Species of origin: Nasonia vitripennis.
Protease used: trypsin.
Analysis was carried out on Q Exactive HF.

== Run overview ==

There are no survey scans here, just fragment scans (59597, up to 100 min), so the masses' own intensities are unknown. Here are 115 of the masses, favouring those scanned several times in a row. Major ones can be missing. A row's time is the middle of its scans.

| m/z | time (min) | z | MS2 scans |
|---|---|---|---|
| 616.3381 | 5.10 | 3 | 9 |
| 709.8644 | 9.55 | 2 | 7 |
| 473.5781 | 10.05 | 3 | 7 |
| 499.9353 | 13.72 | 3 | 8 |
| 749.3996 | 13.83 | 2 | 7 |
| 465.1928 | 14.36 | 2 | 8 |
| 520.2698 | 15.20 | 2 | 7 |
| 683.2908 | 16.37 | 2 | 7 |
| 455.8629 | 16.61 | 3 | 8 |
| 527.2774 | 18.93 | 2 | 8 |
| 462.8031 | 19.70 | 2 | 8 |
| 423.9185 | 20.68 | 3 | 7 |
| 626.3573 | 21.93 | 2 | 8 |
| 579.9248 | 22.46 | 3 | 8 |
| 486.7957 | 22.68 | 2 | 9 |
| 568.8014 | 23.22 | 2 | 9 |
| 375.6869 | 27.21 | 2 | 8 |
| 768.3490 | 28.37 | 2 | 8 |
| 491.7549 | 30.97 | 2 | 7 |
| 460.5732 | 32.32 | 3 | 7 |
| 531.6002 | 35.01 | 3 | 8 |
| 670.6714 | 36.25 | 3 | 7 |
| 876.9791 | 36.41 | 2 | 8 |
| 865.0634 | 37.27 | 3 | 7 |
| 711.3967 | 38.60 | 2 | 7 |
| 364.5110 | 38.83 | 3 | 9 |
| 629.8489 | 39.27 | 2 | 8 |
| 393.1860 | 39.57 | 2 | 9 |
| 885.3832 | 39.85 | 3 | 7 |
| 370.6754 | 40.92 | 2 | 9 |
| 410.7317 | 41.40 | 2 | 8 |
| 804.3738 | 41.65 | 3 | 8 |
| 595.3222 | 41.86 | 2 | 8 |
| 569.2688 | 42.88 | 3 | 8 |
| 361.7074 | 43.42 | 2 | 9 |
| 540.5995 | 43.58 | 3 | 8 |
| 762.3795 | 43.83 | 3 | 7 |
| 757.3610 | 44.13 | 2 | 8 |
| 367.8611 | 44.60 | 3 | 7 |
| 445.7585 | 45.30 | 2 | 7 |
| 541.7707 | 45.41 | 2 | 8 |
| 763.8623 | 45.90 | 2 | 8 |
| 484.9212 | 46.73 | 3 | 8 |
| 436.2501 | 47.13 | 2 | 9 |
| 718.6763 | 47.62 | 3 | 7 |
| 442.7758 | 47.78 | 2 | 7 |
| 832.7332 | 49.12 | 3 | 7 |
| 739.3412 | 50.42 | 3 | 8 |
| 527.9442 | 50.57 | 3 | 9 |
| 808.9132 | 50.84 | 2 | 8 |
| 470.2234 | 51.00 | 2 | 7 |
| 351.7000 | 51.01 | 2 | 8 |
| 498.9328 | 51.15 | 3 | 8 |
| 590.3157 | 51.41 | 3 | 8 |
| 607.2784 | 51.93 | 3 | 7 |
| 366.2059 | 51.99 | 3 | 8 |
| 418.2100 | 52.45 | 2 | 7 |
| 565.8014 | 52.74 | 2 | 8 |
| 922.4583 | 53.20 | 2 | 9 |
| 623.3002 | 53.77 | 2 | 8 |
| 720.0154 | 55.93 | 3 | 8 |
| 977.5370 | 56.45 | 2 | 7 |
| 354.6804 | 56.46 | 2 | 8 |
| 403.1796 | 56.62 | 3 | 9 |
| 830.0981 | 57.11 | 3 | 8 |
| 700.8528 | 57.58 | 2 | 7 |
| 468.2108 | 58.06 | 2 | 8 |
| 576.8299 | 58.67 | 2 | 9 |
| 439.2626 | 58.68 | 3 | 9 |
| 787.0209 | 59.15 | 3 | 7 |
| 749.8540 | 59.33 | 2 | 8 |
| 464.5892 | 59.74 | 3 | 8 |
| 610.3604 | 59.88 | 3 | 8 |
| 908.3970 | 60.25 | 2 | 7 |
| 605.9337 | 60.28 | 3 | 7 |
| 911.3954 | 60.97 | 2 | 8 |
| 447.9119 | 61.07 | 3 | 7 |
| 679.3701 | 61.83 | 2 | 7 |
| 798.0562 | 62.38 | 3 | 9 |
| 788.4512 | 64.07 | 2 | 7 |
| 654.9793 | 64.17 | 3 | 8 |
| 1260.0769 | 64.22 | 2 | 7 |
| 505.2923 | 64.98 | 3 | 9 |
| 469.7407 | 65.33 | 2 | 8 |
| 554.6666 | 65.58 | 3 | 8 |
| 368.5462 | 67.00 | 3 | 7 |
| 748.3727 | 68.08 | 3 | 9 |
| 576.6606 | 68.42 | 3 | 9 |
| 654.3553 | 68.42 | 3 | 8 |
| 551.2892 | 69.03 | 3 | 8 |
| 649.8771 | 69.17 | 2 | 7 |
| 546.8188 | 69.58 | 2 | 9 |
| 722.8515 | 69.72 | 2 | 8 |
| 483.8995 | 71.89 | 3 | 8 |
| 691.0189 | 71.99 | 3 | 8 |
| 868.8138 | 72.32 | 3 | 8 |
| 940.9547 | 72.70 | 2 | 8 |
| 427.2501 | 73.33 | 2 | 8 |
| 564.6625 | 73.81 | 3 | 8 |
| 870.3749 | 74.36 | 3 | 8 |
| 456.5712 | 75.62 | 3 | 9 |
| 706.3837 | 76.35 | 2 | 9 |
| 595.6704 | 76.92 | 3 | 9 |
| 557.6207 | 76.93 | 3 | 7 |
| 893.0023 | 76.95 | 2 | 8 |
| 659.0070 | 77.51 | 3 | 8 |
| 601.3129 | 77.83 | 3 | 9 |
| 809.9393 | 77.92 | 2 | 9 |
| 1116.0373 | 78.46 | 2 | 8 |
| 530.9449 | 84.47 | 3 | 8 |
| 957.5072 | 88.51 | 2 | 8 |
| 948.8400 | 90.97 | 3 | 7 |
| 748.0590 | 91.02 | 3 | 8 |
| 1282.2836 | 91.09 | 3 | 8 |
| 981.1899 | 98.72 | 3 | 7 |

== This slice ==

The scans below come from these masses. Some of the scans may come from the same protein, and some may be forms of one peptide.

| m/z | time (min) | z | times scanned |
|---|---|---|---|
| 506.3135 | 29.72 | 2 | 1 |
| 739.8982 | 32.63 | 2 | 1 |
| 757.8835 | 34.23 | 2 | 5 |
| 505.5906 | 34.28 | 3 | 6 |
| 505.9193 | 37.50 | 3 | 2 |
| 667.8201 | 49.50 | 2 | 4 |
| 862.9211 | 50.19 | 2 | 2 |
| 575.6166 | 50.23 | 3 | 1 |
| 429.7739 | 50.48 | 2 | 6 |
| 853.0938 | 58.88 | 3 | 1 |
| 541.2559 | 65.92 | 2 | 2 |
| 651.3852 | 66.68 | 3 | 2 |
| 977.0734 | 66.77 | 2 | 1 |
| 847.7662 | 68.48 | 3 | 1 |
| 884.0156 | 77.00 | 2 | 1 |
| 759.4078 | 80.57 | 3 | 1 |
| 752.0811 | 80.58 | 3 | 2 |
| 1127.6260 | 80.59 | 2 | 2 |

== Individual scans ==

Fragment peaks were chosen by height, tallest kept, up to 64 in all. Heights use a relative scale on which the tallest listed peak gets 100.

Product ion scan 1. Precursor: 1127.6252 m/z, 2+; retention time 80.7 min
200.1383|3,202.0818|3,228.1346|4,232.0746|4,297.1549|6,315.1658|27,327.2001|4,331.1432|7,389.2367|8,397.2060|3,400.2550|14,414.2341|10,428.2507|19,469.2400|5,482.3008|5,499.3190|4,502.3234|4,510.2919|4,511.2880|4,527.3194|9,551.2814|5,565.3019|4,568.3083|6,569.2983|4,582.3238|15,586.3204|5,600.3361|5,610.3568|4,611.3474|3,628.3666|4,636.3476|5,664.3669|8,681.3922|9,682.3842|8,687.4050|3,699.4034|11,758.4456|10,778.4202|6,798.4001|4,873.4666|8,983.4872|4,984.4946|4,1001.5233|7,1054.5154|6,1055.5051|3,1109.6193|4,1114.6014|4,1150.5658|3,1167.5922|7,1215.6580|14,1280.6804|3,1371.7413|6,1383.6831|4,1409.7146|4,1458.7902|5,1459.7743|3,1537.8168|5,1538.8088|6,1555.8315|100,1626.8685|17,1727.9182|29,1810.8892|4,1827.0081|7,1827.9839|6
Marked peaks: 389.2367 is y3 +LEK, 502.3234 is y4 +I, 687.4050 is y6 +NA, 758.4456 is y7 +A, 873.4666 is y8 +D, 1001.5233 is y9 +Q, 1114.6014 is y10 +L, 1215.6580 is y11 +T, 1371.7413 is y13 +GV, 1458.7902 is y14 +S, 1555.8315 is y15 +P, 778.4202 is y15(2+), 1626.8685 is y16 +A, 1727.9182 is y17 +T, 315.1658 is b3 +LSN, 428.2507 is b4 +L, 527.3194 is b5 +V, 628.3666 is b6 +T, 699.4034 is b7 +A, 984.4946 is y9-17, 1537.8168 is y15-18, 1538.8088 is y15-17, 297.1549 is b3-18, 510.2919 is b5-17, 610.3568 is b6-18, 681.3922 is b7-18, 400.2550 is a4, 200.1383 is internal-NL-28, 202.0818 is internal-SN, 228.1346 is internal-NL, 327.2001 is internal-NLV, 414.2341 is internal-SNLV
Leading candidate: LSNLVTAPSGVTLQDANAILEK
Estimated confidence: 0.90

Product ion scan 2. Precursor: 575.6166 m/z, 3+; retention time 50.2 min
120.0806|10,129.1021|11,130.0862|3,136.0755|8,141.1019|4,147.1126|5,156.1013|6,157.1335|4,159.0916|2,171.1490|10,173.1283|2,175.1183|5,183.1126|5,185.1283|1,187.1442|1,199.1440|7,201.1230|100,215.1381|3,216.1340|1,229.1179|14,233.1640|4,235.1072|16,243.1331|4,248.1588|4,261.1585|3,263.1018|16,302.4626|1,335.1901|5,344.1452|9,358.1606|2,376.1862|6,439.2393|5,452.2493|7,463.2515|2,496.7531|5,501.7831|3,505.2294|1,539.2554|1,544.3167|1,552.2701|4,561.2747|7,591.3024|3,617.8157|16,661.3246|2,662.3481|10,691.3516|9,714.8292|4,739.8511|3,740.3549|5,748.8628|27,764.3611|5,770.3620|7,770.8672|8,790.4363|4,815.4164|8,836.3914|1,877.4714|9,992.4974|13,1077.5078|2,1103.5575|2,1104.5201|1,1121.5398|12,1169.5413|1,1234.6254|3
Marked peaks: 147.1126 is y1 +K, 248.1588 is y2 +T, 335.1901 is y3 +S, 463.2515 is y4 +Q, 591.3024 is y5 +Q, 662.3481 is y6 +A, 790.4363 is y7 +K, 877.4714 is y8 +S, 439.2393 is y8(2+), 992.4974 is y9 +D, 496.7531 is y9(2+), 1121.5398 is y10 +E, 561.2747 is y10(2+), 1234.6254 is y11 +L, 617.8157 is y11(2+), 691.3516 is y12(2+) +F, 748.8628 is y13(2+) +D, 229.1179 is b2 +DI, 344.1452 is b3 +D, 129.1021 is y1-18, 130.0862 is y1-17, 159.0916 is y3-18(2+), 1104.5201 is y10-17, 552.2701 is y10-18(2+), 739.8511 is y13-18(2+), 740.3549 is y13-17(2+), 201.1230 is a2, 215.1381 is internal-LE-28, 216.1340 is internal-SK, 233.1640 is internal-FL-28, 235.1072 is internal-DF-28, 243.1331 is internal-LE, 261.1585 is internal-FL, 263.1018 is internal-DF, 358.1606 is internal-LED, 376.1862 is internal-IDF, 505.2294 is internal-DFLE, 120.0806 is F immonium
Leading candidate: DIDFLEDSKAQQSTK
Estimated confidence: 0.99

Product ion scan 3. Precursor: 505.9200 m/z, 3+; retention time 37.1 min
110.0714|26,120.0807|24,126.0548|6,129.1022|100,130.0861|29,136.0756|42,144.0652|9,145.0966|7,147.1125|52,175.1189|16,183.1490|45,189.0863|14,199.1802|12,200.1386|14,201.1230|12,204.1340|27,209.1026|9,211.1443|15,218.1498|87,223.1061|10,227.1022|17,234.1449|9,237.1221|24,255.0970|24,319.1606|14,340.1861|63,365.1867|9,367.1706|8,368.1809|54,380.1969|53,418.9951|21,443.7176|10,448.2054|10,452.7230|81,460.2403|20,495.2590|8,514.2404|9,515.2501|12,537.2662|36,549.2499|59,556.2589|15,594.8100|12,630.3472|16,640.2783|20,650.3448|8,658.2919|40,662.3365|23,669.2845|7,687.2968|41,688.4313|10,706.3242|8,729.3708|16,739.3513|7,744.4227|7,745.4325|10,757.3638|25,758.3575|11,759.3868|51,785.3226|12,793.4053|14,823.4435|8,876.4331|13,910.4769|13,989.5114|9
Marked peaks: 147.1125 is y1 +K, 204.1340 is y2 +G, 319.1606 is y3 +N(+0.98), 448.2054 is y4 +E, 549.2499 is y5 +T, 662.3365 is y6 +I, 759.3868 is y7 +P, 380.1969 is y7(2+), 367.1706 is b4, 514.2404 is b5 +F, 658.2919 is b7 +SG, 757.3638 is b8 +V, 129.1022 is y1-18, 130.0861 is y1-17, 640.2783 is b7-18, 739.3513 is b8-18, 145.0966 is a2, 729.3708 is a8, 556.2589 is internal-PITEN(+0.98), 110.0714 is H immonium, 120.0807 is F immonium
Leading candidate: ATHGFSGVPITEN(+0.98)GK
Estimated confidence: 0.99

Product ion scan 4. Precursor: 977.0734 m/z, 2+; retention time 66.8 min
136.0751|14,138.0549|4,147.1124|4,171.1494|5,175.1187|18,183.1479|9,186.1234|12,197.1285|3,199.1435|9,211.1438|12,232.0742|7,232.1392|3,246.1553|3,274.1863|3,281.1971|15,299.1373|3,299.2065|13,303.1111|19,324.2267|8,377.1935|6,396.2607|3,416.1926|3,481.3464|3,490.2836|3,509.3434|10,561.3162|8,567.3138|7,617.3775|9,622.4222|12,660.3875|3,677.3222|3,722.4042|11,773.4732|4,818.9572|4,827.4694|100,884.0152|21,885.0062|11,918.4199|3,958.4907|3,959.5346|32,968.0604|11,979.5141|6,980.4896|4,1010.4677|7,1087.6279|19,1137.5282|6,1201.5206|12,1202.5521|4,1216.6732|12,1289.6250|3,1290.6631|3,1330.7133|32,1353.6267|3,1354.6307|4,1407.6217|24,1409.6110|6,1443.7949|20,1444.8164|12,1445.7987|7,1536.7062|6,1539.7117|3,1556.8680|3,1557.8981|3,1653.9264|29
Marked peaks: 175.1187 is y1 +R, 246.1553 is y2 +A, 377.1935 is y3 +M, 490.2836 is y4 +L, 561.3162 is y5 +A, 660.3875 is y6 +V, 773.4732 is y7 +L, 959.5346 is y9 +GE, 1087.6279 is y10 +K, 1216.6732 is y11 +E, 1330.7133 is y12 +N, 1443.7949 is y13 +I, 722.4042 is y13(2+), 1556.8680 is y14 +I, 1653.9264 is y15 +P, 827.4694 is y15(2+), 884.0152 is y16(2+) +L, 186.1234 is b2 +GK, 299.2065 is b3 +L, 396.2607 is b4 +P, 509.3434 is b5 +I, 622.4222 is b6 +I, 818.9572 is y15-17(2+), 281.1971 is b3-18, 481.3464 is a5, 968.0604 is precursor-17(2+), 183.1479 is internal-LP-28, 211.1438 is internal-LP, 324.2267 is internal-LPI, 567.3138 is internal-PIINE
Leading candidate: GKLPIINEKGELVALMAR isolated at M+1
Estimated confidence: 0.99

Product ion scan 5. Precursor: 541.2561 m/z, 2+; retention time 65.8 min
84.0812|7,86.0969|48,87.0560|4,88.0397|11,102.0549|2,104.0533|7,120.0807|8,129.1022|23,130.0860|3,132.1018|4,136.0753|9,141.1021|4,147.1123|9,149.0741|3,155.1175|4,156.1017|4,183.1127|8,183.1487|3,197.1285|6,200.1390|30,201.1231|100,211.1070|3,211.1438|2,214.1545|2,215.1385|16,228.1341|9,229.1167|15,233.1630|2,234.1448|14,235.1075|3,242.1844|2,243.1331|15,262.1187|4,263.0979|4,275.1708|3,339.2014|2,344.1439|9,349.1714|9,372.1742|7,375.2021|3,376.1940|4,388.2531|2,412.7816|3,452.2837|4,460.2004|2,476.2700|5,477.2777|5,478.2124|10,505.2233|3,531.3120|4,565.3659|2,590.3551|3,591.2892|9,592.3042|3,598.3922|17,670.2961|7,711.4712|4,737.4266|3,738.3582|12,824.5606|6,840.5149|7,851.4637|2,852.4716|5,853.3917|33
Compared with scan 2, this peptide measures about 643.33 Da lighter. Shared peaks include scan 2's b2, b3 and y1. Moved by the same mass: scan 2's y8 to 234.1448 (y2 here), y9 to 349.1714 (y3 here), y10 to 478.2124 (y4 here), y11 to 591.2892 (y5 here).
Marked peaks: 147.1123 is y1 +K, 234.1448 is y2 +S, 349.1714 is y3 +D, 478.2124 is y4 +E, 591.2892 is y5 +L, 738.3582 is y6 +F, 853.3917 is y7 +D, 229.1167 is b2 +DI, 344.1439 is b3 +D, 129.1022 is y1-18, 130.0860 is y1-17, 460.2004 is y4-18, 211.1070 is b2-18, 88.0397 is a1, 201.1231 is a2, 505.2233 is internal-DFLE, 84.0812 is K-17 immonium, 86.0969 is L/I immonium, 102.0549 is E immonium, 120.0807 is F immonium
Leading candidate: DIDFLEDSK
Estimated confidence: 0.99
Apparently also in the isolation window: LEEIPLLQK, charge 2, m/z 541.83; its peaks: 243.1331 is b2, 275.1708 is y2, 372.1742 is b3, 388.2531 is y3, 598.3922 is y5, 711.4712 is y6, 840.5149 is y7

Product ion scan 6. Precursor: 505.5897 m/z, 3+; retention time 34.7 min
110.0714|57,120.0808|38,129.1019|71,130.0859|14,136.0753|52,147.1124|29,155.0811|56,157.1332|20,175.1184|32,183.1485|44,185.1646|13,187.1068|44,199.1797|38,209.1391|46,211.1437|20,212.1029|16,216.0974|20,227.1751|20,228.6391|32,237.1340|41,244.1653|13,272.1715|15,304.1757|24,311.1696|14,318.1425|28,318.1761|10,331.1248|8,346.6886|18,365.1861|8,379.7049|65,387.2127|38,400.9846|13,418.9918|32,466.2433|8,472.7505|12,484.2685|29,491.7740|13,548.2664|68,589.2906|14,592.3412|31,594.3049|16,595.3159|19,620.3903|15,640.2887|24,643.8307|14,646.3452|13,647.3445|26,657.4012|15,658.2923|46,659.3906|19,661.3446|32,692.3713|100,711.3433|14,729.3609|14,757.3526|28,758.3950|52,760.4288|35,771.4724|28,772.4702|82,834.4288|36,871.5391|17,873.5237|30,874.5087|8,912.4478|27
Compared with scan 3, this peptide measures about 0.99 Da lighter. The peaks in common include that scan's b7 and y1. Shifted by that mass, divided by the ion's charge: scan 3's y3 to 318.1761, y5 to 548.2664, y6 to 661.3446, y7 to 758.3950, y7(2+) to 379.7049.
Marked peaks: 147.1124 is y1 +K, 318.1761 is y3 +NG, 548.2664 is y5 +TE, 661.3446 is y6 +I, 758.3950 is y7 +P, 379.7049 is y7(2+), 658.2923 is b7, 129.1019 is y1-18, 130.0859 is y1-17, 187.1068 is y2-17, 594.3049 is y12-18(2+), 155.0811 is b2-18, 110.0714 is H immonium, 120.0808 is F immonium
Leading candidate: ATHGFSGVPITENGK
Estimated confidence: 0.90

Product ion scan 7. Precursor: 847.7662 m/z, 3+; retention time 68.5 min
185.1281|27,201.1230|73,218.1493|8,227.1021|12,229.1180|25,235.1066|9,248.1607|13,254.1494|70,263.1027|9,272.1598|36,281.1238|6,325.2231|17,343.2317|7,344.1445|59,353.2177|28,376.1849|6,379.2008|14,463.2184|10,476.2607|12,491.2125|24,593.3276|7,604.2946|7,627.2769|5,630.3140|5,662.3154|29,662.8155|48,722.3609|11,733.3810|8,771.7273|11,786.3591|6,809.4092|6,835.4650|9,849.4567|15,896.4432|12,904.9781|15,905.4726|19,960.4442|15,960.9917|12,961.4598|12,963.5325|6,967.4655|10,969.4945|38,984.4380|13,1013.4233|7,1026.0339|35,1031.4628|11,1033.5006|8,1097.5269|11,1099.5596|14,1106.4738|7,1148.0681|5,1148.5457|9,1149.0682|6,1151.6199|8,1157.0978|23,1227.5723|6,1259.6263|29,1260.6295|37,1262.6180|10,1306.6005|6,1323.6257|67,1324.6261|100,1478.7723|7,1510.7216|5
Relative to scan 2, this peptide measures about 816.45 Da heavier. Recurring here: scan 2's b2, b3 and y2. Moved by the same mass, divided by the ion's charge: that scan's y3 to 1151.6199 (y10 here), y6 to 1478.7723 (y13 here), y9(2+) to 904.9781 (y16(2+) here), y10(2+) to 969.4945 (y17(2+) here), y11(2+) to 1026.0339 (y18(2+) here).
Marked peaks: 248.1607 is y2 +TK, 379.2008 is y3 +M, 593.3276 is y5 +TI, 722.3609 is y6 +E, 835.4650 is y7 +L, 1151.6199 is y10 +STK, 1478.7723 is y13 +AQQ, 904.9781 is y16(2+) +DSK, 969.4945 is y17(2+) +E, 1026.0339 is y18(2+) +L, 1099.5596 is y19(2+) +F, 733.3810 is y19(3+), 1157.0978 is y20(2+) +D, 771.7273 is y20(3+), 229.1180 is b2 +DI, 344.1445 is b3 +D, 491.2125 is b4 +F, 604.2946 is b5 +L, 960.9917 is y17-17(2+), 1148.0681 is y20-18(2+), 201.1230 is a2, 463.2184 is a4, 325.2231 is internal-TKL-18, 343.2317 is internal-TKL, 376.1849 is internal-IDF, 905.4726 is y16(2+)+i
Leading candidate: DIDFLEDSKAQQSTKLETIMTK
Estimated confidence: 0.99

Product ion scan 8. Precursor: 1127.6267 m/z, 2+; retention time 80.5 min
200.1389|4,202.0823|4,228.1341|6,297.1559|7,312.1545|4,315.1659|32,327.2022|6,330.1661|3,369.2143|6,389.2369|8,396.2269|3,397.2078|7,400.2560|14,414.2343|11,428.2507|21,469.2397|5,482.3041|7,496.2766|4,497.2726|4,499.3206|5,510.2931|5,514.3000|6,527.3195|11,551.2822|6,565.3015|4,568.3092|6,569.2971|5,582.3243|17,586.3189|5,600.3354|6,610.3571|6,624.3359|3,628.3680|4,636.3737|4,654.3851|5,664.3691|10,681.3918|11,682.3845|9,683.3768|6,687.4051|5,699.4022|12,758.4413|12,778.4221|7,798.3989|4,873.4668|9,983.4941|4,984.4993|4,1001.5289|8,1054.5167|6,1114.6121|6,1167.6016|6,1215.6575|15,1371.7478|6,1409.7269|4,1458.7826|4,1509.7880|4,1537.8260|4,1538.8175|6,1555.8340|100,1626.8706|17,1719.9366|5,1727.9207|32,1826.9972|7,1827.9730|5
Same precursor as scan 1 and at about the same time. Recurring here: scan 1's y10, y11, y13, y14, y15, y15(2+), y16 and y17.
Marked peaks: 389.2369 is y3 +LEK, 687.4051 is y6 +NAI, 758.4413 is y7 +A, 873.4668 is y8 +D, 1001.5289 is y9 +Q, 1114.6121 is y10 +L, 1215.6575 is y11 +T, 1371.7478 is y13 +GV, 1458.7826 is y14 +S, 1555.8340 is y15 +P, 778.4221 is y15(2+), 1626.8706 is y16 +A, 1727.9207 is y17 +T, 1826.9972 is y18 +V, 315.1659 is b3 +LSN, 428.2507 is b4 +L, 527.3195 is b5 +V, 628.3680 is b6 +T, 699.4022 is b7 +A, 984.4993 is y9-17, 1537.8260 is y15-18, 1538.8175 is y15-17, 297.1559 is b3-18, 510.2931 is b5-17, 610.3571 is b6-18, 681.3918 is b7-18, 682.3845 is b7-17, 400.2560 is a4, 499.3206 is a5, 200.1389 is internal-NL-28, 202.0823 is internal-SN, 228.1341 is internal-NL, 327.2022 is internal-NLV, 369.2143 is internal-VTAP, 414.2343 is internal-SNLV
Leading candidate: LSNLVTAPSGVTLQDANAILEK
Estimated confidence: 0.90

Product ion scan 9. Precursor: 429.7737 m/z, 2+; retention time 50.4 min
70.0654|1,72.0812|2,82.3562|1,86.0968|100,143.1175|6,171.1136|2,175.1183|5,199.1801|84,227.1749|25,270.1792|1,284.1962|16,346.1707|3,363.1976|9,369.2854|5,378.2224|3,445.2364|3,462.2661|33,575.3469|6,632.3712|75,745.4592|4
Marked peaks: 175.1183 is y1 +R, 363.1976 is y3 +TS, 462.2661 is y4 +V, 575.3469 is y5 +I, 632.3712 is y6 +G, 745.4592 is y7 +L, 227.1749 is b2 +LL, 284.1962 is b3 +G, 346.1707 is y3-17, 445.2364 is y4-17, 199.1801 is a2, 143.1175 is internal-LG-28, 171.1136 is internal-LG, 270.1792 is internal-GIV, 72.0812 is V immonium, 86.0968 is L/I immonium
Leading candidate: LLGIVTSR
Estimated confidence: 0.99

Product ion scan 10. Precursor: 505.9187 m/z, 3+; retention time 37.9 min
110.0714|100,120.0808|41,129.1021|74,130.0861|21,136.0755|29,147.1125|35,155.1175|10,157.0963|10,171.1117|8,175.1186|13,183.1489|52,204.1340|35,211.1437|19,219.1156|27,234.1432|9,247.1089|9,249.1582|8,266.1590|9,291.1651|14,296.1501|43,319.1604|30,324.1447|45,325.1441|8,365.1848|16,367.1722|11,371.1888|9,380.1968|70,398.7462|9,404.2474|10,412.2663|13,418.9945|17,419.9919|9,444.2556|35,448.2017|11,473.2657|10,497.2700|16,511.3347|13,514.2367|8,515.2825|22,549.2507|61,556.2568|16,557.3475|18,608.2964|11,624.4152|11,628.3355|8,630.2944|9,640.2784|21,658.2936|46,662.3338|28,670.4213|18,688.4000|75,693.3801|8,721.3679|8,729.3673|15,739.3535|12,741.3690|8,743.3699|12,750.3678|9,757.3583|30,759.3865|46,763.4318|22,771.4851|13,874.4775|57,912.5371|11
The same precursor as scan 3. Shared peaks include that scan's y1, y2, y3, y4, y5, y6, y7 and y7(2+).
Marked peaks: 147.1125 is y1 +K, 204.1340 is y2 +G, 319.1604 is y3 +N(+0.98), 448.2017 is y4 +E, 549.2507 is y5 +T, 662.3338 is y6 +I, 759.3865 is y7 +P, 380.1968 is y7(2+), 367.1722 is b4, 514.2367 is b5 +F, 658.2936 is b7 +SG, 757.3583 is b8 +V, 129.1021 is y1-18, 130.0861 is y1-17, 741.3690 is y7-18, 371.1888 is y7-18(2+), 640.2784 is b7-18, 739.3535 is b8-18, 630.2944 is a7, 729.3673 is a8, 157.0963 is internal-GV, 183.1489 is internal-PI-28, 211.1437 is internal-PI, 556.2568 is internal-PITEN(+0.98), 110.0714 is H immonium, 120.0808 is F immonium
Leading candidate: ATHGFSGVPITEN(+0.98)GK
Estimated confidence: 0.99

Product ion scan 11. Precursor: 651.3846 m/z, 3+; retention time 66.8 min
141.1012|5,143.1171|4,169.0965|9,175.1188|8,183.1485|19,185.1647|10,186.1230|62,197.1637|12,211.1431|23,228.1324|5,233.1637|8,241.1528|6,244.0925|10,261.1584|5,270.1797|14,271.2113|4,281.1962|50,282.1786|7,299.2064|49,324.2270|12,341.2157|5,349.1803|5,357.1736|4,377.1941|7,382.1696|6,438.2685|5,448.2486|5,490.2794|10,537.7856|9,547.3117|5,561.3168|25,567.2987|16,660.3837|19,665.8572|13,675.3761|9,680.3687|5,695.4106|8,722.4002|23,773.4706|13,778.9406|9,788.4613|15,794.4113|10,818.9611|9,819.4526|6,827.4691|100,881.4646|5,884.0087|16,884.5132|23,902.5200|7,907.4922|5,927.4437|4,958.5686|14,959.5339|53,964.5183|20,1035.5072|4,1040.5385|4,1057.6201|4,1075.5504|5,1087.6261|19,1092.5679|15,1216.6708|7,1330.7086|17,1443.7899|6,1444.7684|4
Marked peaks: 175.1188 is y1 +R, 377.1941 is y3 +MA, 490.2794 is y4 +L, 561.3168 is y5 +A, 660.3837 is y6 +V, 773.4706 is y7 +L, 902.5200 is y8 +E, 959.5339 is y9 +G, 1087.6261 is y10 +K, 1216.6708 is y11 +E, 1330.7086 is y12 +N, 665.8572 is y12(2+), 1443.7899 is y13 +I, 722.4002 is y13(2+), 778.9406 is y14(2+) +I, 827.4691 is y15(2+) +P, 884.0087 is y16(2+) +L, 186.1230 is b2 +GK, 299.2064 is b3 +L, 818.9611 is y15-17(2+), 169.0965 is b2-17, 281.1962 is b3-18, 282.1786 is b3-17, 141.1012 is b3-18(2+), 271.2113 is a3, 183.1485 is internal-LP-28, 211.1431 is internal-LP, 228.1324 is internal-IN, 244.0925 is internal-NE, 324.2270 is internal-LPI, 341.2157 is internal-IIN, 357.1736 is internal-INE, 438.2685 is internal-PIIN, 695.4106 is internal-PIINEK, 884.5132 is y16(2+)+i
Leading candidate: GKLPIINEKGELVALMAR
Estimated confidence: 0.99

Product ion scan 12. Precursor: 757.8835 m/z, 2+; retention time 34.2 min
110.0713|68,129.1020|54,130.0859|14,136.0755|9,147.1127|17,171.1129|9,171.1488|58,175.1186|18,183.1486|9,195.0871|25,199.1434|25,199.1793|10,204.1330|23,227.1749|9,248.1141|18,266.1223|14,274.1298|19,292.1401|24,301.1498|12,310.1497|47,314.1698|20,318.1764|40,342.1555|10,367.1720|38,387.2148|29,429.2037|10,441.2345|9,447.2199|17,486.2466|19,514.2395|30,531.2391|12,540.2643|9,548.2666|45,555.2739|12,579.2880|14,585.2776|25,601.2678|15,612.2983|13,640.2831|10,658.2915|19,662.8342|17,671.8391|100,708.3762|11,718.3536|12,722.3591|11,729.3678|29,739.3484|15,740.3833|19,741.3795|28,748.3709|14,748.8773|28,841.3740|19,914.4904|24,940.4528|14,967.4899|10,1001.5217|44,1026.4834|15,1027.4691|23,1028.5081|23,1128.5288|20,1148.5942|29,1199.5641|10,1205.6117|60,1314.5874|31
Same neutral mass as scan 6, at another charge and at about the same time. Shared peaks include that scan's b7, y1, y3 and y5.
Marked peaks: 147.1127 is y1 +K, 204.1330 is y2 +G, 318.1764 is y3 +N, 447.2199 is y4 +E, 548.2666 is y5 +T, 914.4904 is y9, 1001.5217 is y10 +S, 1148.5942 is y11 +F, 1205.6117 is y12 +G, 671.8391 is y13(2+) +H, 722.3591 is y14(2+) +T, 310.1497 is b3 +ATH, 367.1720 is b4 +G, 514.2395 is b5 +F, 601.2678 is b6 +S, 658.2915 is b7 +G, 967.4899 is b10 +VPI, 129.1020 is y1-18, 130.0859 is y1-17, 301.1498 is y3-17, 429.2037 is y4-18, 531.2391 is y5-17, 740.3833 is y7-18, 741.3795 is y7-17, 662.8342 is y13-18(2+), 292.1401 is b3-18, 640.2831 is b7-18, 739.3484 is b8-18, 486.2466 is a5, 748.8773 is precursor-18(2+), 195.0871 is internal-HG, 342.1555 is internal-HGF, 441.2345 is internal-PITE, 555.2739 is internal-PITEN, 612.2983 is internal-PITENG, 110.0713 is H immonium
Leading candidate: ATHGFSGVPITENGK
Estimated confidence: 0.99

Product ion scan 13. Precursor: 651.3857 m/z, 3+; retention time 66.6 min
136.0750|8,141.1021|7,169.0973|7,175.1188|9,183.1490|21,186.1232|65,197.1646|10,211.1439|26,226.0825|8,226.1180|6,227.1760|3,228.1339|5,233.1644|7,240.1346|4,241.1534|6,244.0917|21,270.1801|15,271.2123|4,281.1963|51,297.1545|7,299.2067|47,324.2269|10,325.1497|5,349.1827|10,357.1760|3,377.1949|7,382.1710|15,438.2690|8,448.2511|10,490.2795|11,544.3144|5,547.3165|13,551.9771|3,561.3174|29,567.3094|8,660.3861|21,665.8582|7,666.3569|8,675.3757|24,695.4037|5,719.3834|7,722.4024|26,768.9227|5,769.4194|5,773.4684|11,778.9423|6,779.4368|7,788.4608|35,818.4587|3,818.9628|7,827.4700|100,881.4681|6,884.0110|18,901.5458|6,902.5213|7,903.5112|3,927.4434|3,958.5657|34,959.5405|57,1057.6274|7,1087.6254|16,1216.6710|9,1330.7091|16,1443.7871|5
The same precursor as scan 11 and at about the same time. Shared peaks include that scan's y11, y12, y12(2+), y13, y13(2+), y14(2+), y15(2+) and y16(2+).
Marked peaks: 175.1188 is y1 +R, 377.1949 is y3 +MA, 490.2795 is y4 +L, 561.3174 is y5 +A, 660.3861 is y6 +V, 773.4684 is y7 +L, 959.5405 is y9 +GE, 1087.6254 is y10 +K, 544.3144 is y10(2+), 1216.6710 is y11 +E, 1330.7091 is y12 +N, 665.8582 is y12(2+), 1443.7871 is y13 +I, 722.4024 is y13(2+), 778.9423 is y14(2+) +I, 827.4700 is y15(2+) +P, 884.0110 is y16(2+) +L, 186.1232 is b2 +GK, 299.2067 is b3 +L, 818.4587 is y15-18(2+), 818.9628 is y15-17(2+), 169.0973 is b2-17, 281.1963 is b3-18, 141.1021 is b3-18(2+), 271.2123 is a3, 183.1490 is internal-LP-28, 211.1439 is internal-LP, 226.0825 is internal-NE-18, 227.1760 is internal-II, 228.1339 is internal-IN, 244.0917 is internal-NE, 324.2269 is internal-LPI, 357.1760 is internal-INE, 438.2690 is internal-PIIN, 567.3094 is internal-PIINE, 695.4037 is internal-PIINEK, 666.3569 is y12(2+)+i, 779.4368 is y14(2+)+i
Leading candidate: GKLPIINEKGELVALMAR
Estimated confidence: 0.99

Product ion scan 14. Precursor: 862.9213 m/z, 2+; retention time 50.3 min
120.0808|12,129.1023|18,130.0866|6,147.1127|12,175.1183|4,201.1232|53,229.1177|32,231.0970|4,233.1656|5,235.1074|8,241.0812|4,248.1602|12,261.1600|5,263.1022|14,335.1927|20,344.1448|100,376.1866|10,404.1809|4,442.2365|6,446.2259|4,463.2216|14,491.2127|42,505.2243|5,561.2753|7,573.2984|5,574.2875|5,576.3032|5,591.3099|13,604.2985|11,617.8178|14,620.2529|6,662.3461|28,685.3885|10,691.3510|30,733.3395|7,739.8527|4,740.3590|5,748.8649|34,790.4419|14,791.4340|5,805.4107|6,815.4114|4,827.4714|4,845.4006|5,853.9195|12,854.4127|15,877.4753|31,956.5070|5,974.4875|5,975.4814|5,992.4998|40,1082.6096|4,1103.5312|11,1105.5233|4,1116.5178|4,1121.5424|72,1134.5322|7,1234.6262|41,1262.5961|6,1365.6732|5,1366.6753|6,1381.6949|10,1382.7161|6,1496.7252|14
The same neutral mass as scan 2, in a different charge state and at about the same time. Recurring here: scan 2's y8, y9, y10, y10(2+), y11, y11(2+), y12(2+) and y13(2+).
Marked peaks: 147.1127 is y1 +K, 248.1602 is y2 +T, 335.1927 is y3 +S, 591.3099 is y5 +QQ, 662.3461 is y6 +A, 790.4419 is y7 +K, 877.4753 is y8 +S, 992.4998 is y9 +D, 1121.5424 is y10 +E, 561.2753 is y10(2+), 1234.6262 is y11 +L, 617.8178 is y11(2+), 1381.6949 is y12 +F, 691.3510 is y12(2+), 1496.7252 is y13 +D, 748.8649 is y13(2+), 805.4107 is y14(2+) +I, 229.1177 is b2 +DI, 344.1448 is b3 +D, 491.2127 is b4 +F, 604.2985 is b5 +L, 733.3395 is b6 +E, 1134.5322 is b10, 1262.5961 is b11 +Q, 129.1023 is y1-18, 130.0866 is y1-17, 446.2259 is y4-17, 573.2984 is y5-18, 574.2875 is y5-17, 974.4875 is y9-18, 975.4814 is y9-17, 1103.5312 is y10-18, 739.8527 is y13-18(2+), 1116.5178 is b10-18, 201.1232 is a2, 463.2216 is a4, 576.3032 is a5, 853.9195 is precursor-18(2+), 854.4127 is precursor-17(2+), 233.1656 is internal-FL-28, 235.1074 is internal-DF-28, 261.1600 is internal-FL, 263.1022 is internal-DF, 376.1866 is internal-IDF, 120.0808 is F immonium, 740.3590 is y13-18(2+)+i
Leading candidate: DIDFLEDSKAQQSTK
Estimated confidence: 0.99

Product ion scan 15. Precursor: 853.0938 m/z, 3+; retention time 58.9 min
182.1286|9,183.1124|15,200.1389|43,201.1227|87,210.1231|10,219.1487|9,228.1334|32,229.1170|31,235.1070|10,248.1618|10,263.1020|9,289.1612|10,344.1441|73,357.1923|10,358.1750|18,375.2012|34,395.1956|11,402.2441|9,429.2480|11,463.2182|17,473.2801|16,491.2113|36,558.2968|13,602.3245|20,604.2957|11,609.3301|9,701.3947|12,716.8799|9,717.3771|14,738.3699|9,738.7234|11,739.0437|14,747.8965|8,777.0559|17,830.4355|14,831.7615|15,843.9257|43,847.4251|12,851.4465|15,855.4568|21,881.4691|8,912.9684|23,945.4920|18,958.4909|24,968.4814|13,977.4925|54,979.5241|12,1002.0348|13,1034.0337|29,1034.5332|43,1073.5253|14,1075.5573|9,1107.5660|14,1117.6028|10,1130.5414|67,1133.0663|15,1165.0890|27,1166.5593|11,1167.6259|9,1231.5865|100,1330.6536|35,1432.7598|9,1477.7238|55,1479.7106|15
Against scan 7, the neutral mass is about 15.98 Da heavier. The peaks in common include scan 7's b2, b3, b4, b5 and y2. Shifted by that mass, divided by the ion's charge: that scan's y7 to 851.4465, y10 to 1167.6259, y16(2+) to 912.9684, y17(2+) to 977.4925, y18(2+) to 1034.0337.
Marked peaks: 248.1618 is y2 +TK, 395.1956 is y3 +M(+15.99), 609.3301 is y5 +TI, 738.3699 is y6 +E, 851.4465 is y7 +L, 1167.6259 is y10 +STK, 747.8965 is y13(2+) +AQQ, 855.4568 is y15(2+) +SK, 912.9684 is y16(2+) +D, 977.4925 is y17(2+) +E, 1034.0337 is y18(2+) +L, 1107.5660 is y19(2+) +F, 1165.0890 is y20(2+) +D, 777.0559 is y20(3+), 229.1170 is b2 +DI, 344.1441 is b3 +D, 491.2113 is b4 +F, 604.2957 is b5 +L, 945.4920 is y17-64(2+), 968.4814 is y17-18(2+), 1002.0348 is y18-64(2+), 1073.5253 is b19-17(2+), 201.1227 is a2, 463.2182 is a4, 831.7615 is precursor-64(3+), 847.4251 is precursor-17(3+), 1034.5332 is y18(2+)+i
Leading candidate: DIDFLEDSKAQQSTKLETIM(+15.99)TK
Estimated confidence: 0.99

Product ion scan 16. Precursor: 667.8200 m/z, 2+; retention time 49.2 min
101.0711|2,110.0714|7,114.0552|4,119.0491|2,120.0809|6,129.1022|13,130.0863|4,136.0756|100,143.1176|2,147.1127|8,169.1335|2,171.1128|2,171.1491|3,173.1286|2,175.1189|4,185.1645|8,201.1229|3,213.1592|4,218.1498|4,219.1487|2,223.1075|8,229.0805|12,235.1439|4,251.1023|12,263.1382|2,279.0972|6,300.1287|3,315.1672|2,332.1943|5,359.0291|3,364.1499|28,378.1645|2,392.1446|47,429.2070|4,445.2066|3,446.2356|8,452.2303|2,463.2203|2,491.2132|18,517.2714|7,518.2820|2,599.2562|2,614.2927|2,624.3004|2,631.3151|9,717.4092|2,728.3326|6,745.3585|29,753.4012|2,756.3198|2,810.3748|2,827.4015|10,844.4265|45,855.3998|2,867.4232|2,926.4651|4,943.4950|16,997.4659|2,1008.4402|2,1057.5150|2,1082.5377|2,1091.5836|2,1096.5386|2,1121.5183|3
Marked peaks: 147.1127 is y1 +K, 218.1498 is y2 +A, 332.1943 is y3 +N, 446.2356 is y4 +N, 517.2714 is y5 +A, 631.3151 is y6 +N, 745.3585 is y7 +N, 844.4265 is y8 +V, 943.4950 is y9 +V, 114.0552 is b1 +(+42.01)-A, 229.0805 is b2 +D, 392.1446 is b3 +Y, 491.2132 is b4 +V, 129.1022 is y1-18, 130.0863 is y1-17, 201.1229 is y2-17, 315.1672 is y3-17, 429.2070 is y4-17, 614.2927 is y6-17, 728.3326 is y7-17, 827.4015 is y8-17, 926.4651 is y9-17, 364.1499 is a3, 463.2203 is a4, 235.1439 is internal-YV-28, 251.1023 is internal-DY-28, 263.1382 is internal-YV, 279.0972 is internal-DY, 300.1287 is internal-NNA, 378.1645 is internal-DYV, 136.0756 is Y immonium
Leading candidate: (+42.01)-ADYVVNNANNAK
Estimated confidence: 0.99

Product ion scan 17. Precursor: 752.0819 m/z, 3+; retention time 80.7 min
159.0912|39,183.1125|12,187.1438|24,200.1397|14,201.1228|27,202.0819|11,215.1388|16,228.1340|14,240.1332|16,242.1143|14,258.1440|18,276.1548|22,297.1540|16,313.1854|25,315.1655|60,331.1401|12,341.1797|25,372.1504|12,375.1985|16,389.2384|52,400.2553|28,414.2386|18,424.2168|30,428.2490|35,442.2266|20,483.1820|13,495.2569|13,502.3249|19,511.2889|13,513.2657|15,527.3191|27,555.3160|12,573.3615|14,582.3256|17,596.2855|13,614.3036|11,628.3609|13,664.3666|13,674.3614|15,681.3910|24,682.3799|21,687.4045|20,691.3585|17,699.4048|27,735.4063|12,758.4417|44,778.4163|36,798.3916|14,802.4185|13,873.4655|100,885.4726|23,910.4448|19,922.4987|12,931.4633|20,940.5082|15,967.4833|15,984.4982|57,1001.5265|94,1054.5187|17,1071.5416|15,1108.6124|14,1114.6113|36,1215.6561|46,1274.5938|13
Same neutral mass as scan 1, at another charge and at about the same time. Recurring here: that scan's y4, y6, y7, y8, y9, y10, y11 and y15(2+).
Marked peaks: 276.1548 is y2 +EK, 389.2384 is y3 +L, 502.3249 is y4 +I, 573.3615 is y5 +A, 687.4045 is y6 +N, 758.4417 is y7 +A, 873.4655 is y8 +D, 1001.5265 is y9 +Q, 1114.6113 is y10 +L, 1215.6561 is y11 +T, 778.4163 is y15(2+), 201.1228 is b2 +LS, 315.1655 is b3 +N, 428.2490 is b4 +L, 527.3191 is b5 +V, 628.3609 is b6 +T, 699.4048 is b7 +A, 940.5082 is b10 +PSG, 258.1440 is y2-18, 984.4982 is y9-17, 183.1125 is b2-18, 297.1540 is b3-18, 681.3910 is b7-18, 682.3799 is b7-17, 922.4987 is b10-18, 400.2553 is a4, 187.1438 is internal-TL-28, 200.1397 is internal-NL-28, 202.0819 is internal-SN, 215.1388 is internal-TL, 228.1340 is internal-NL, 242.1143 is internal-PSG, 341.1797 is internal-PSGV, 372.1504 is internal-DANA, 442.2266 is internal-PSGVT, 555.3160 is internal-PSGVTL
Leading candidate: LSNLVTAPSGVTLQDANAILEK
Estimated confidence: 0.99

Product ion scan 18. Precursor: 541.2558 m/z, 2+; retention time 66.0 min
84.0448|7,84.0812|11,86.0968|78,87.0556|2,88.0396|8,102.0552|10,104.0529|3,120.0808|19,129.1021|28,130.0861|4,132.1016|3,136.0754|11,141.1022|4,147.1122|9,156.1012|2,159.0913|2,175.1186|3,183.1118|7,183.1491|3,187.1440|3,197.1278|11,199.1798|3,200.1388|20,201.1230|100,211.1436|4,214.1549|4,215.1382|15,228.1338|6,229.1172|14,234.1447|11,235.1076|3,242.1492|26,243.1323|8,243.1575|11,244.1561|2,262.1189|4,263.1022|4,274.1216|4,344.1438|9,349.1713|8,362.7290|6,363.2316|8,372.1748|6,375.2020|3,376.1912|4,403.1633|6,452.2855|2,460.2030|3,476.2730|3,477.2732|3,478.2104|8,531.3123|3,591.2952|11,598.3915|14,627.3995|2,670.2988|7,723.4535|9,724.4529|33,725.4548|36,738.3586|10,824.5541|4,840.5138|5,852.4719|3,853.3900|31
Same precursor as scan 5 and at about the same time. The peaks in common include that scan's b3, y1, y2, y3, y4, y5, y6 and y7.
Marked peaks: 147.1122 is y1 +K, 234.1447 is y2 +S, 349.1713 is y3 +D, 478.2104 is y4 +E, 591.2952 is y5 +L, 738.3586 is y6 +F, 853.3900 is y7 +D, 229.1172 is b2 +DI, 344.1438 is b3 +D, 129.1021 is y1-18, 130.0861 is y1-17, 460.2030 is y4-18, 88.0396 is a1, 201.1230 is a2, 215.1382 is internal-LE-28, 235.1076 is internal-DF-28, 243.1323 is internal-LE, 263.1022 is internal-DF, 84.0448 is E-18 immonium, 84.0812 is K-17 immonium, 86.0968 is L/I immonium, 102.0552 is E immonium, 120.0808 is F immonium
Leading candidate: DIDFLEDSK
Estimated confidence: 0.99

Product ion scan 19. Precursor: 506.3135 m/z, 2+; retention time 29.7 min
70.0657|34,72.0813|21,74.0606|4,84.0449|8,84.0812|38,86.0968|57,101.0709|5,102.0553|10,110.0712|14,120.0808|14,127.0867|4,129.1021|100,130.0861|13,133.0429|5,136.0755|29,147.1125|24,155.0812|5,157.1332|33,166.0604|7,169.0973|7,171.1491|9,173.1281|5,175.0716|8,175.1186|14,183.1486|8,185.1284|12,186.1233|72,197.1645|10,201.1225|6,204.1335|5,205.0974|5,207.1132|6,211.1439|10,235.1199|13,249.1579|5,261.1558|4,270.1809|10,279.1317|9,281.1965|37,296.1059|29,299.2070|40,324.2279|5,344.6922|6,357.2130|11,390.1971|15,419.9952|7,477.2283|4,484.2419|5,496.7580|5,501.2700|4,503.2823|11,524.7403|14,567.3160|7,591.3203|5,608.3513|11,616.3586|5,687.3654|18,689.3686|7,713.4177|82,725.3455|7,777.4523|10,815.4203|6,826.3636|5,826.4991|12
Relative to scan 11, the neutral mass is about 940.52 Da lighter. Shared peaks include scan 11's b2 and b3. Shifted by that mass, divided by the ion's charge: that scan's y10 to 147.1125 (y1 here), y12 to 390.1971 (y3 here), y13 to 503.2823 (y4 here), y15(2+) to 357.2130 (y6(2+) here).
Marked peaks: 147.1125 is y1 +K, 390.1971 is y3 +NE, 503.2823 is y4 +I, 616.3586 is y5 +I, 713.4177 is y6 +P, 357.2130 is y6(2+), 826.4991 is y7 +L, 186.1233 is b2 +GK, 299.2070 is b3 +L, 129.1021 is y1-18, 130.0861 is y1-17, 169.0973 is b2-17, 281.1965 is b3-18, 183.1486 is internal-LP-28, 211.1439 is internal-LP, 324.2279 is internal-LPI, 567.3160 is internal-PIINE, 70.0657 is P immonium, 84.0449 is E-18 immonium, 84.0812 is K-17 immonium, 86.0968 is L/I immonium, 102.0553 is E immonium
Leading candidate: GKLPIINEK
Estimated confidence: 0.99

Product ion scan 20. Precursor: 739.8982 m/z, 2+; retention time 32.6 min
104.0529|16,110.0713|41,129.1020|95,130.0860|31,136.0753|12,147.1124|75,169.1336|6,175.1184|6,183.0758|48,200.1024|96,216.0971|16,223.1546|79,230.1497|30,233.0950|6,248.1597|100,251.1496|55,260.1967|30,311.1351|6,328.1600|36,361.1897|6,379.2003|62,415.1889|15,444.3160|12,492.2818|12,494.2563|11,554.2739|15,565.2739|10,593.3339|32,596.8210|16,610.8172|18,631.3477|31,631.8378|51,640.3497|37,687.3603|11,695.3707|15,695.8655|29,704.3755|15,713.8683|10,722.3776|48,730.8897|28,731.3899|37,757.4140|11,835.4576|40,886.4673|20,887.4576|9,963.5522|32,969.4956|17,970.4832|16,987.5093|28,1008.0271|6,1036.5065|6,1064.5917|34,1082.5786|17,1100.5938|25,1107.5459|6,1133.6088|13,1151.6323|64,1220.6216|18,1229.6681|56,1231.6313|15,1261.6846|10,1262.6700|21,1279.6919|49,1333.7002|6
Compared with scan 7, the neutral mass is about 1062.49 Da lighter. Recurring here: scan 7's y2, y3, y5, y6, y7 and y10.
Marked peaks: 147.1124 is y1 +K, 248.1597 is y2 +T, 379.2003 is y3 +M, 492.2818 is y4 +I, 593.3339 is y5 +T, 722.3776 is y6 +E, 835.4576 is y7 +L, 963.5522 is y8 +K, 1064.5917 is y9 +T, 1151.6323 is y10 +S, 1279.6919 is y11 +Q, 640.3497 is y11(2+), 704.3755 is y12(2+) +Q, 200.1024 is b2 +AQ, 328.1600 is b3 +Q, 415.1889 is b4 +S, 757.4140 is b7 +TKL, 886.4673 is b8 +E, 987.5093 is b9 +T, 494.2563 is b9(2+), 1100.5938 is b10 +I, 1231.6313 is b11 +M, 129.1020 is y1-18, 130.0860 is y1-17, 230.1497 is y2-18, 361.1897 is y3-18, 1133.6088 is y10-18, 1261.6846 is y11-18, 1262.6700 is y11-17, 631.3477 is y11-18(2+), 631.8378 is y11-17(2+), 695.3707 is y12-18(2+), 695.8655 is y12-17(2+), 183.0758 is b2-17, 311.1351 is b3-17, 969.4956 is b9-18, 970.4832 is b9-17, 1082.5786 is b10-18, 730.8897 is precursor-18(2+), 731.3899 is precursor-17(2+), 216.0971 is internal-QS, 233.0950 is internal-MT, 104.0529 is M immonium
Leading candidate: AQQSTKLETIMTK
Estimated confidence: 0.99

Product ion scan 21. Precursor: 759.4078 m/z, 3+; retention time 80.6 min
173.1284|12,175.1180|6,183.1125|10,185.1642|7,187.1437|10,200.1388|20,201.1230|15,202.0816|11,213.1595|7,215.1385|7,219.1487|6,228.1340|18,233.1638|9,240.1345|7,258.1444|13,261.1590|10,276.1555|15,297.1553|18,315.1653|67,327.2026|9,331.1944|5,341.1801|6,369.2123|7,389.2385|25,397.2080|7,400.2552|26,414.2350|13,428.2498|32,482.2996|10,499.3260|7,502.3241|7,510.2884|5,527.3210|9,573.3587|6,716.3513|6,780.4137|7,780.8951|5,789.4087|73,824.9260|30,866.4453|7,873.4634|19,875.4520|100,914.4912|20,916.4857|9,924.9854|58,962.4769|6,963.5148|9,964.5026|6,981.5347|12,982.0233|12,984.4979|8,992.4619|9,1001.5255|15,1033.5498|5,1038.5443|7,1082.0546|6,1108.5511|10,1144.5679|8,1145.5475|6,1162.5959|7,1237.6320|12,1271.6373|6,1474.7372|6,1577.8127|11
Marked peaks: -
Leading candidate: no reliable match

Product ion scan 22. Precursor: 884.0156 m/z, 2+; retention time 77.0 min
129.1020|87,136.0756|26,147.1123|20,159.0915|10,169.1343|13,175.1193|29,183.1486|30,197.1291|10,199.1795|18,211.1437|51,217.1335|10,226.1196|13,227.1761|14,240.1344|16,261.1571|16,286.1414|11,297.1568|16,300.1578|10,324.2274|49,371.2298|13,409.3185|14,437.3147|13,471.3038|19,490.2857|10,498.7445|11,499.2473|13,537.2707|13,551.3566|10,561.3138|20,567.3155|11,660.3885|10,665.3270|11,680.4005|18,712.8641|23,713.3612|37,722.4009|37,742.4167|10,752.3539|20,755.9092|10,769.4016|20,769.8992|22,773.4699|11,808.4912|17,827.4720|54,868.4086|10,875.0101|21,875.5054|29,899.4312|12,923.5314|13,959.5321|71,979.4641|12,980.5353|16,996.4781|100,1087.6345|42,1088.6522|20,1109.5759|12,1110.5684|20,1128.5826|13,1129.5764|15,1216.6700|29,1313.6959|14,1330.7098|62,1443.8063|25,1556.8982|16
Relative to scan 11, this peptide measures about 185.12 Da lighter. Recurring here: scan 11's y7, y9, y10, y11, y12, y13, y13(2+) and y15(2+).
Marked peaks: 175.1193 is y1 +R, 490.2857 is y4 +LMA, 561.3138 is y5 +A, 660.3885 is y6 +V, 773.4699 is y7 +L, 959.5321 is y9 +GE, 1087.6345 is y10 +K, 1216.6700 is y11 +E, 1330.7098 is y12 +N, 1443.8063 is y13 +I, 722.4009 is y13(2+), 1556.8982 is y14 +I, 827.4720 is y15(2+) +P, 211.1437 is b2 +LP, 324.2274 is b3 +I, 437.3147 is b4 +I, 551.3566 is b5 +N, 680.4005 is b6 +E, 808.4912 is b7 +K, 1313.6959 is y12-17, 183.1486 is a2, 409.3185 is a4, 875.0101 is precursor-18(2+), 875.5054 is precursor-17(2+), 199.1795 is internal-II-28, 227.1761 is internal-II, 300.1578 is internal-GEL, 567.3155 is internal-PIINE
Leading candidate: LPIINEKGELVALMAR
Estimated confidence: 0.99
Apparently also in the isolation window: IKEWVDKNDPGAALIPFSGAFENK, charge 3, m/z 882.79; its peaks: 147.1123 is y1, 261.1571 is y2, 371.2298 is b3, 537.2707 is y4, 665.3270 is y6, 752.3539 is y7, 899.4312 is y8, 996.4781 is y9

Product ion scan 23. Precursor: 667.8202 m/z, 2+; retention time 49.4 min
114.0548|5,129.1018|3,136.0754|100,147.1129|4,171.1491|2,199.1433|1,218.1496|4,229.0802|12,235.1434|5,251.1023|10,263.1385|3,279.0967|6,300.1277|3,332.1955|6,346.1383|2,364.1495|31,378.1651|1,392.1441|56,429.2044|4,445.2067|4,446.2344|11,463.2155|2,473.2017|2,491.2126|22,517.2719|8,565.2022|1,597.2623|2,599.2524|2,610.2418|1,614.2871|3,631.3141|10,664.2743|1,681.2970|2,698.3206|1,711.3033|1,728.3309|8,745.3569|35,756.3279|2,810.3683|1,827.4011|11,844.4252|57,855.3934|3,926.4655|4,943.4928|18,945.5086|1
The same precursor as scan 16 and at about the same time. The peaks in common include scan 16's y2, y3, y4, y5, y6, y7, y8 and y9.
Marked peaks: 147.1129 is y1 +K, 218.1496 is y2 +A, 332.1955 is y3 +N, 446.2344 is y4 +N, 517.2719 is y5 +A, 631.3141 is y6 +N, 745.3569 is y7 +N, 844.4252 is y8 +V, 943.4928 is y9 +V, 114.0548 is b1 +(+42.01)-A, 229.0802 is b2 +D, 392.1441 is b3 +Y, 491.2126 is b4 +V, 129.1018 is y1-18, 429.2044 is y4-17, 614.2871 is y6-17, 728.3309 is y7-17, 827.4011 is y8-17, 926.4655 is y9-17, 473.2017 is b4-18, 364.1495 is a3, 463.2155 is a4, 171.1491 is internal-VV-28, 199.1433 is internal-VV, 235.1434 is internal-YV-28, 251.1023 is internal-DY-28, 263.1385 is internal-YV, 279.0967 is internal-DY, 300.1277 is internal-NNA, 378.1651 is internal-DYV, 136.0754 is Y immonium
Leading candidate: (+42.01)-ADYVVNNANNAK
Estimated confidence: 0.99

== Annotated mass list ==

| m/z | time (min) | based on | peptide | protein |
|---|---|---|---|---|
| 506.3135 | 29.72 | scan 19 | GKLPIINEK | Inosine-5'-monophosphate dehydrogenase (A0A7M7T9R4) |
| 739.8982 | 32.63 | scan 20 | AQQSTKLETIMTK | Inosine-5'-monophosphate dehydrogenase (A0A7M7T9R4) |
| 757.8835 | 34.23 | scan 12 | ATHGFSGVPITENGK | Inosine-5'-monophosphate dehydrogenase (A0A7M7T9R4) |
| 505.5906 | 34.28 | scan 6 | ATHGFSGVPITENGK | Inosine-5'-monophosphate dehydrogenase (A0A7M7T9R4) |
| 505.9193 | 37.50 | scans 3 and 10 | ATHGFSGVPITEN(+0.98)GK | Inosine-5'-monophosphate dehydrogenase (A0A7M7T9R4) |
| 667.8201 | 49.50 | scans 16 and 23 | (+42.01)-ADYVVNNANNAK | Inosine-5'-monophosphate dehydrogenase (A0A7M7T9R4) |
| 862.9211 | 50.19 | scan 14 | DIDFLEDSKAQQSTK | Inosine-5'-monophosphate dehydrogenase (A0A7M7T9R4) |
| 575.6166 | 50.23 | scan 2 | DIDFLEDSKAQQSTK | Inosine-5'-monophosphate dehydrogenase (A0A7M7T9R4) |
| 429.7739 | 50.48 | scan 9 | LLGIVTSR | Inosine-5'-monophosphate dehydrogenase (A0A7M7T9R4) |
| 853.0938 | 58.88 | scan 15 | DIDFLEDSKAQQSTKLETIM(+15.99)TK | Inosine-5'-monophosphate dehydrogenase (A0A7M7T9R4) |
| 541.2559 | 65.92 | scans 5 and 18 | DIDFLEDSK | Inosine-5'-monophosphate dehydrogenase (A0A7M7T9R4) |
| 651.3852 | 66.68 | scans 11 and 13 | GKLPIINEKGELVALMAR | Inosine-5'-monophosphate dehydrogenase (A0A7M7T9R4) |
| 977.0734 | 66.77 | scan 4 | GKLPIINEKGELVALMAR isolated at M+1 | Inosine-5'-monophosphate dehydrogenase (A0A7M7T9R4) |
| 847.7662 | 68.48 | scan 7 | DIDFLEDSKAQQSTKLETIMTK | Inosine-5'-monophosphate dehydrogenase (A0A7M7T9R4) |
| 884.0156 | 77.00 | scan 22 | LPIINEKGELVALMAR | Inosine-5'-monophosphate dehydrogenase (A0A7M7T9R4) |
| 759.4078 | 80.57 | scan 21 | unknown | - |
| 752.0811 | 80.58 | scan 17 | LSNLVTAPSGVTLQDANAILEK | Inosine-5'-monophosphate dehydrogenase (A0A7M7T9R4) |
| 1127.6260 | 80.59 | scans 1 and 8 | LSNLVTAPSGVTLQDANAILEK | Inosine-5'-monophosphate dehydrogenase (A0A7M7T9R4) |

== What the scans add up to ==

- Scans 1, 2, 3, 4, 5, 6, 7, 8, 9, 10, 11, 12, 13, 14, 15, 16, 17, 18, 19, 20, 22 and 23: 11 peptides of Inosine-5'-monophosphate dehydrogenase (A0A7M7T9R4). These scans cover residues 2-13, 139-153, 158-209 and 213-230 of its 524 residues.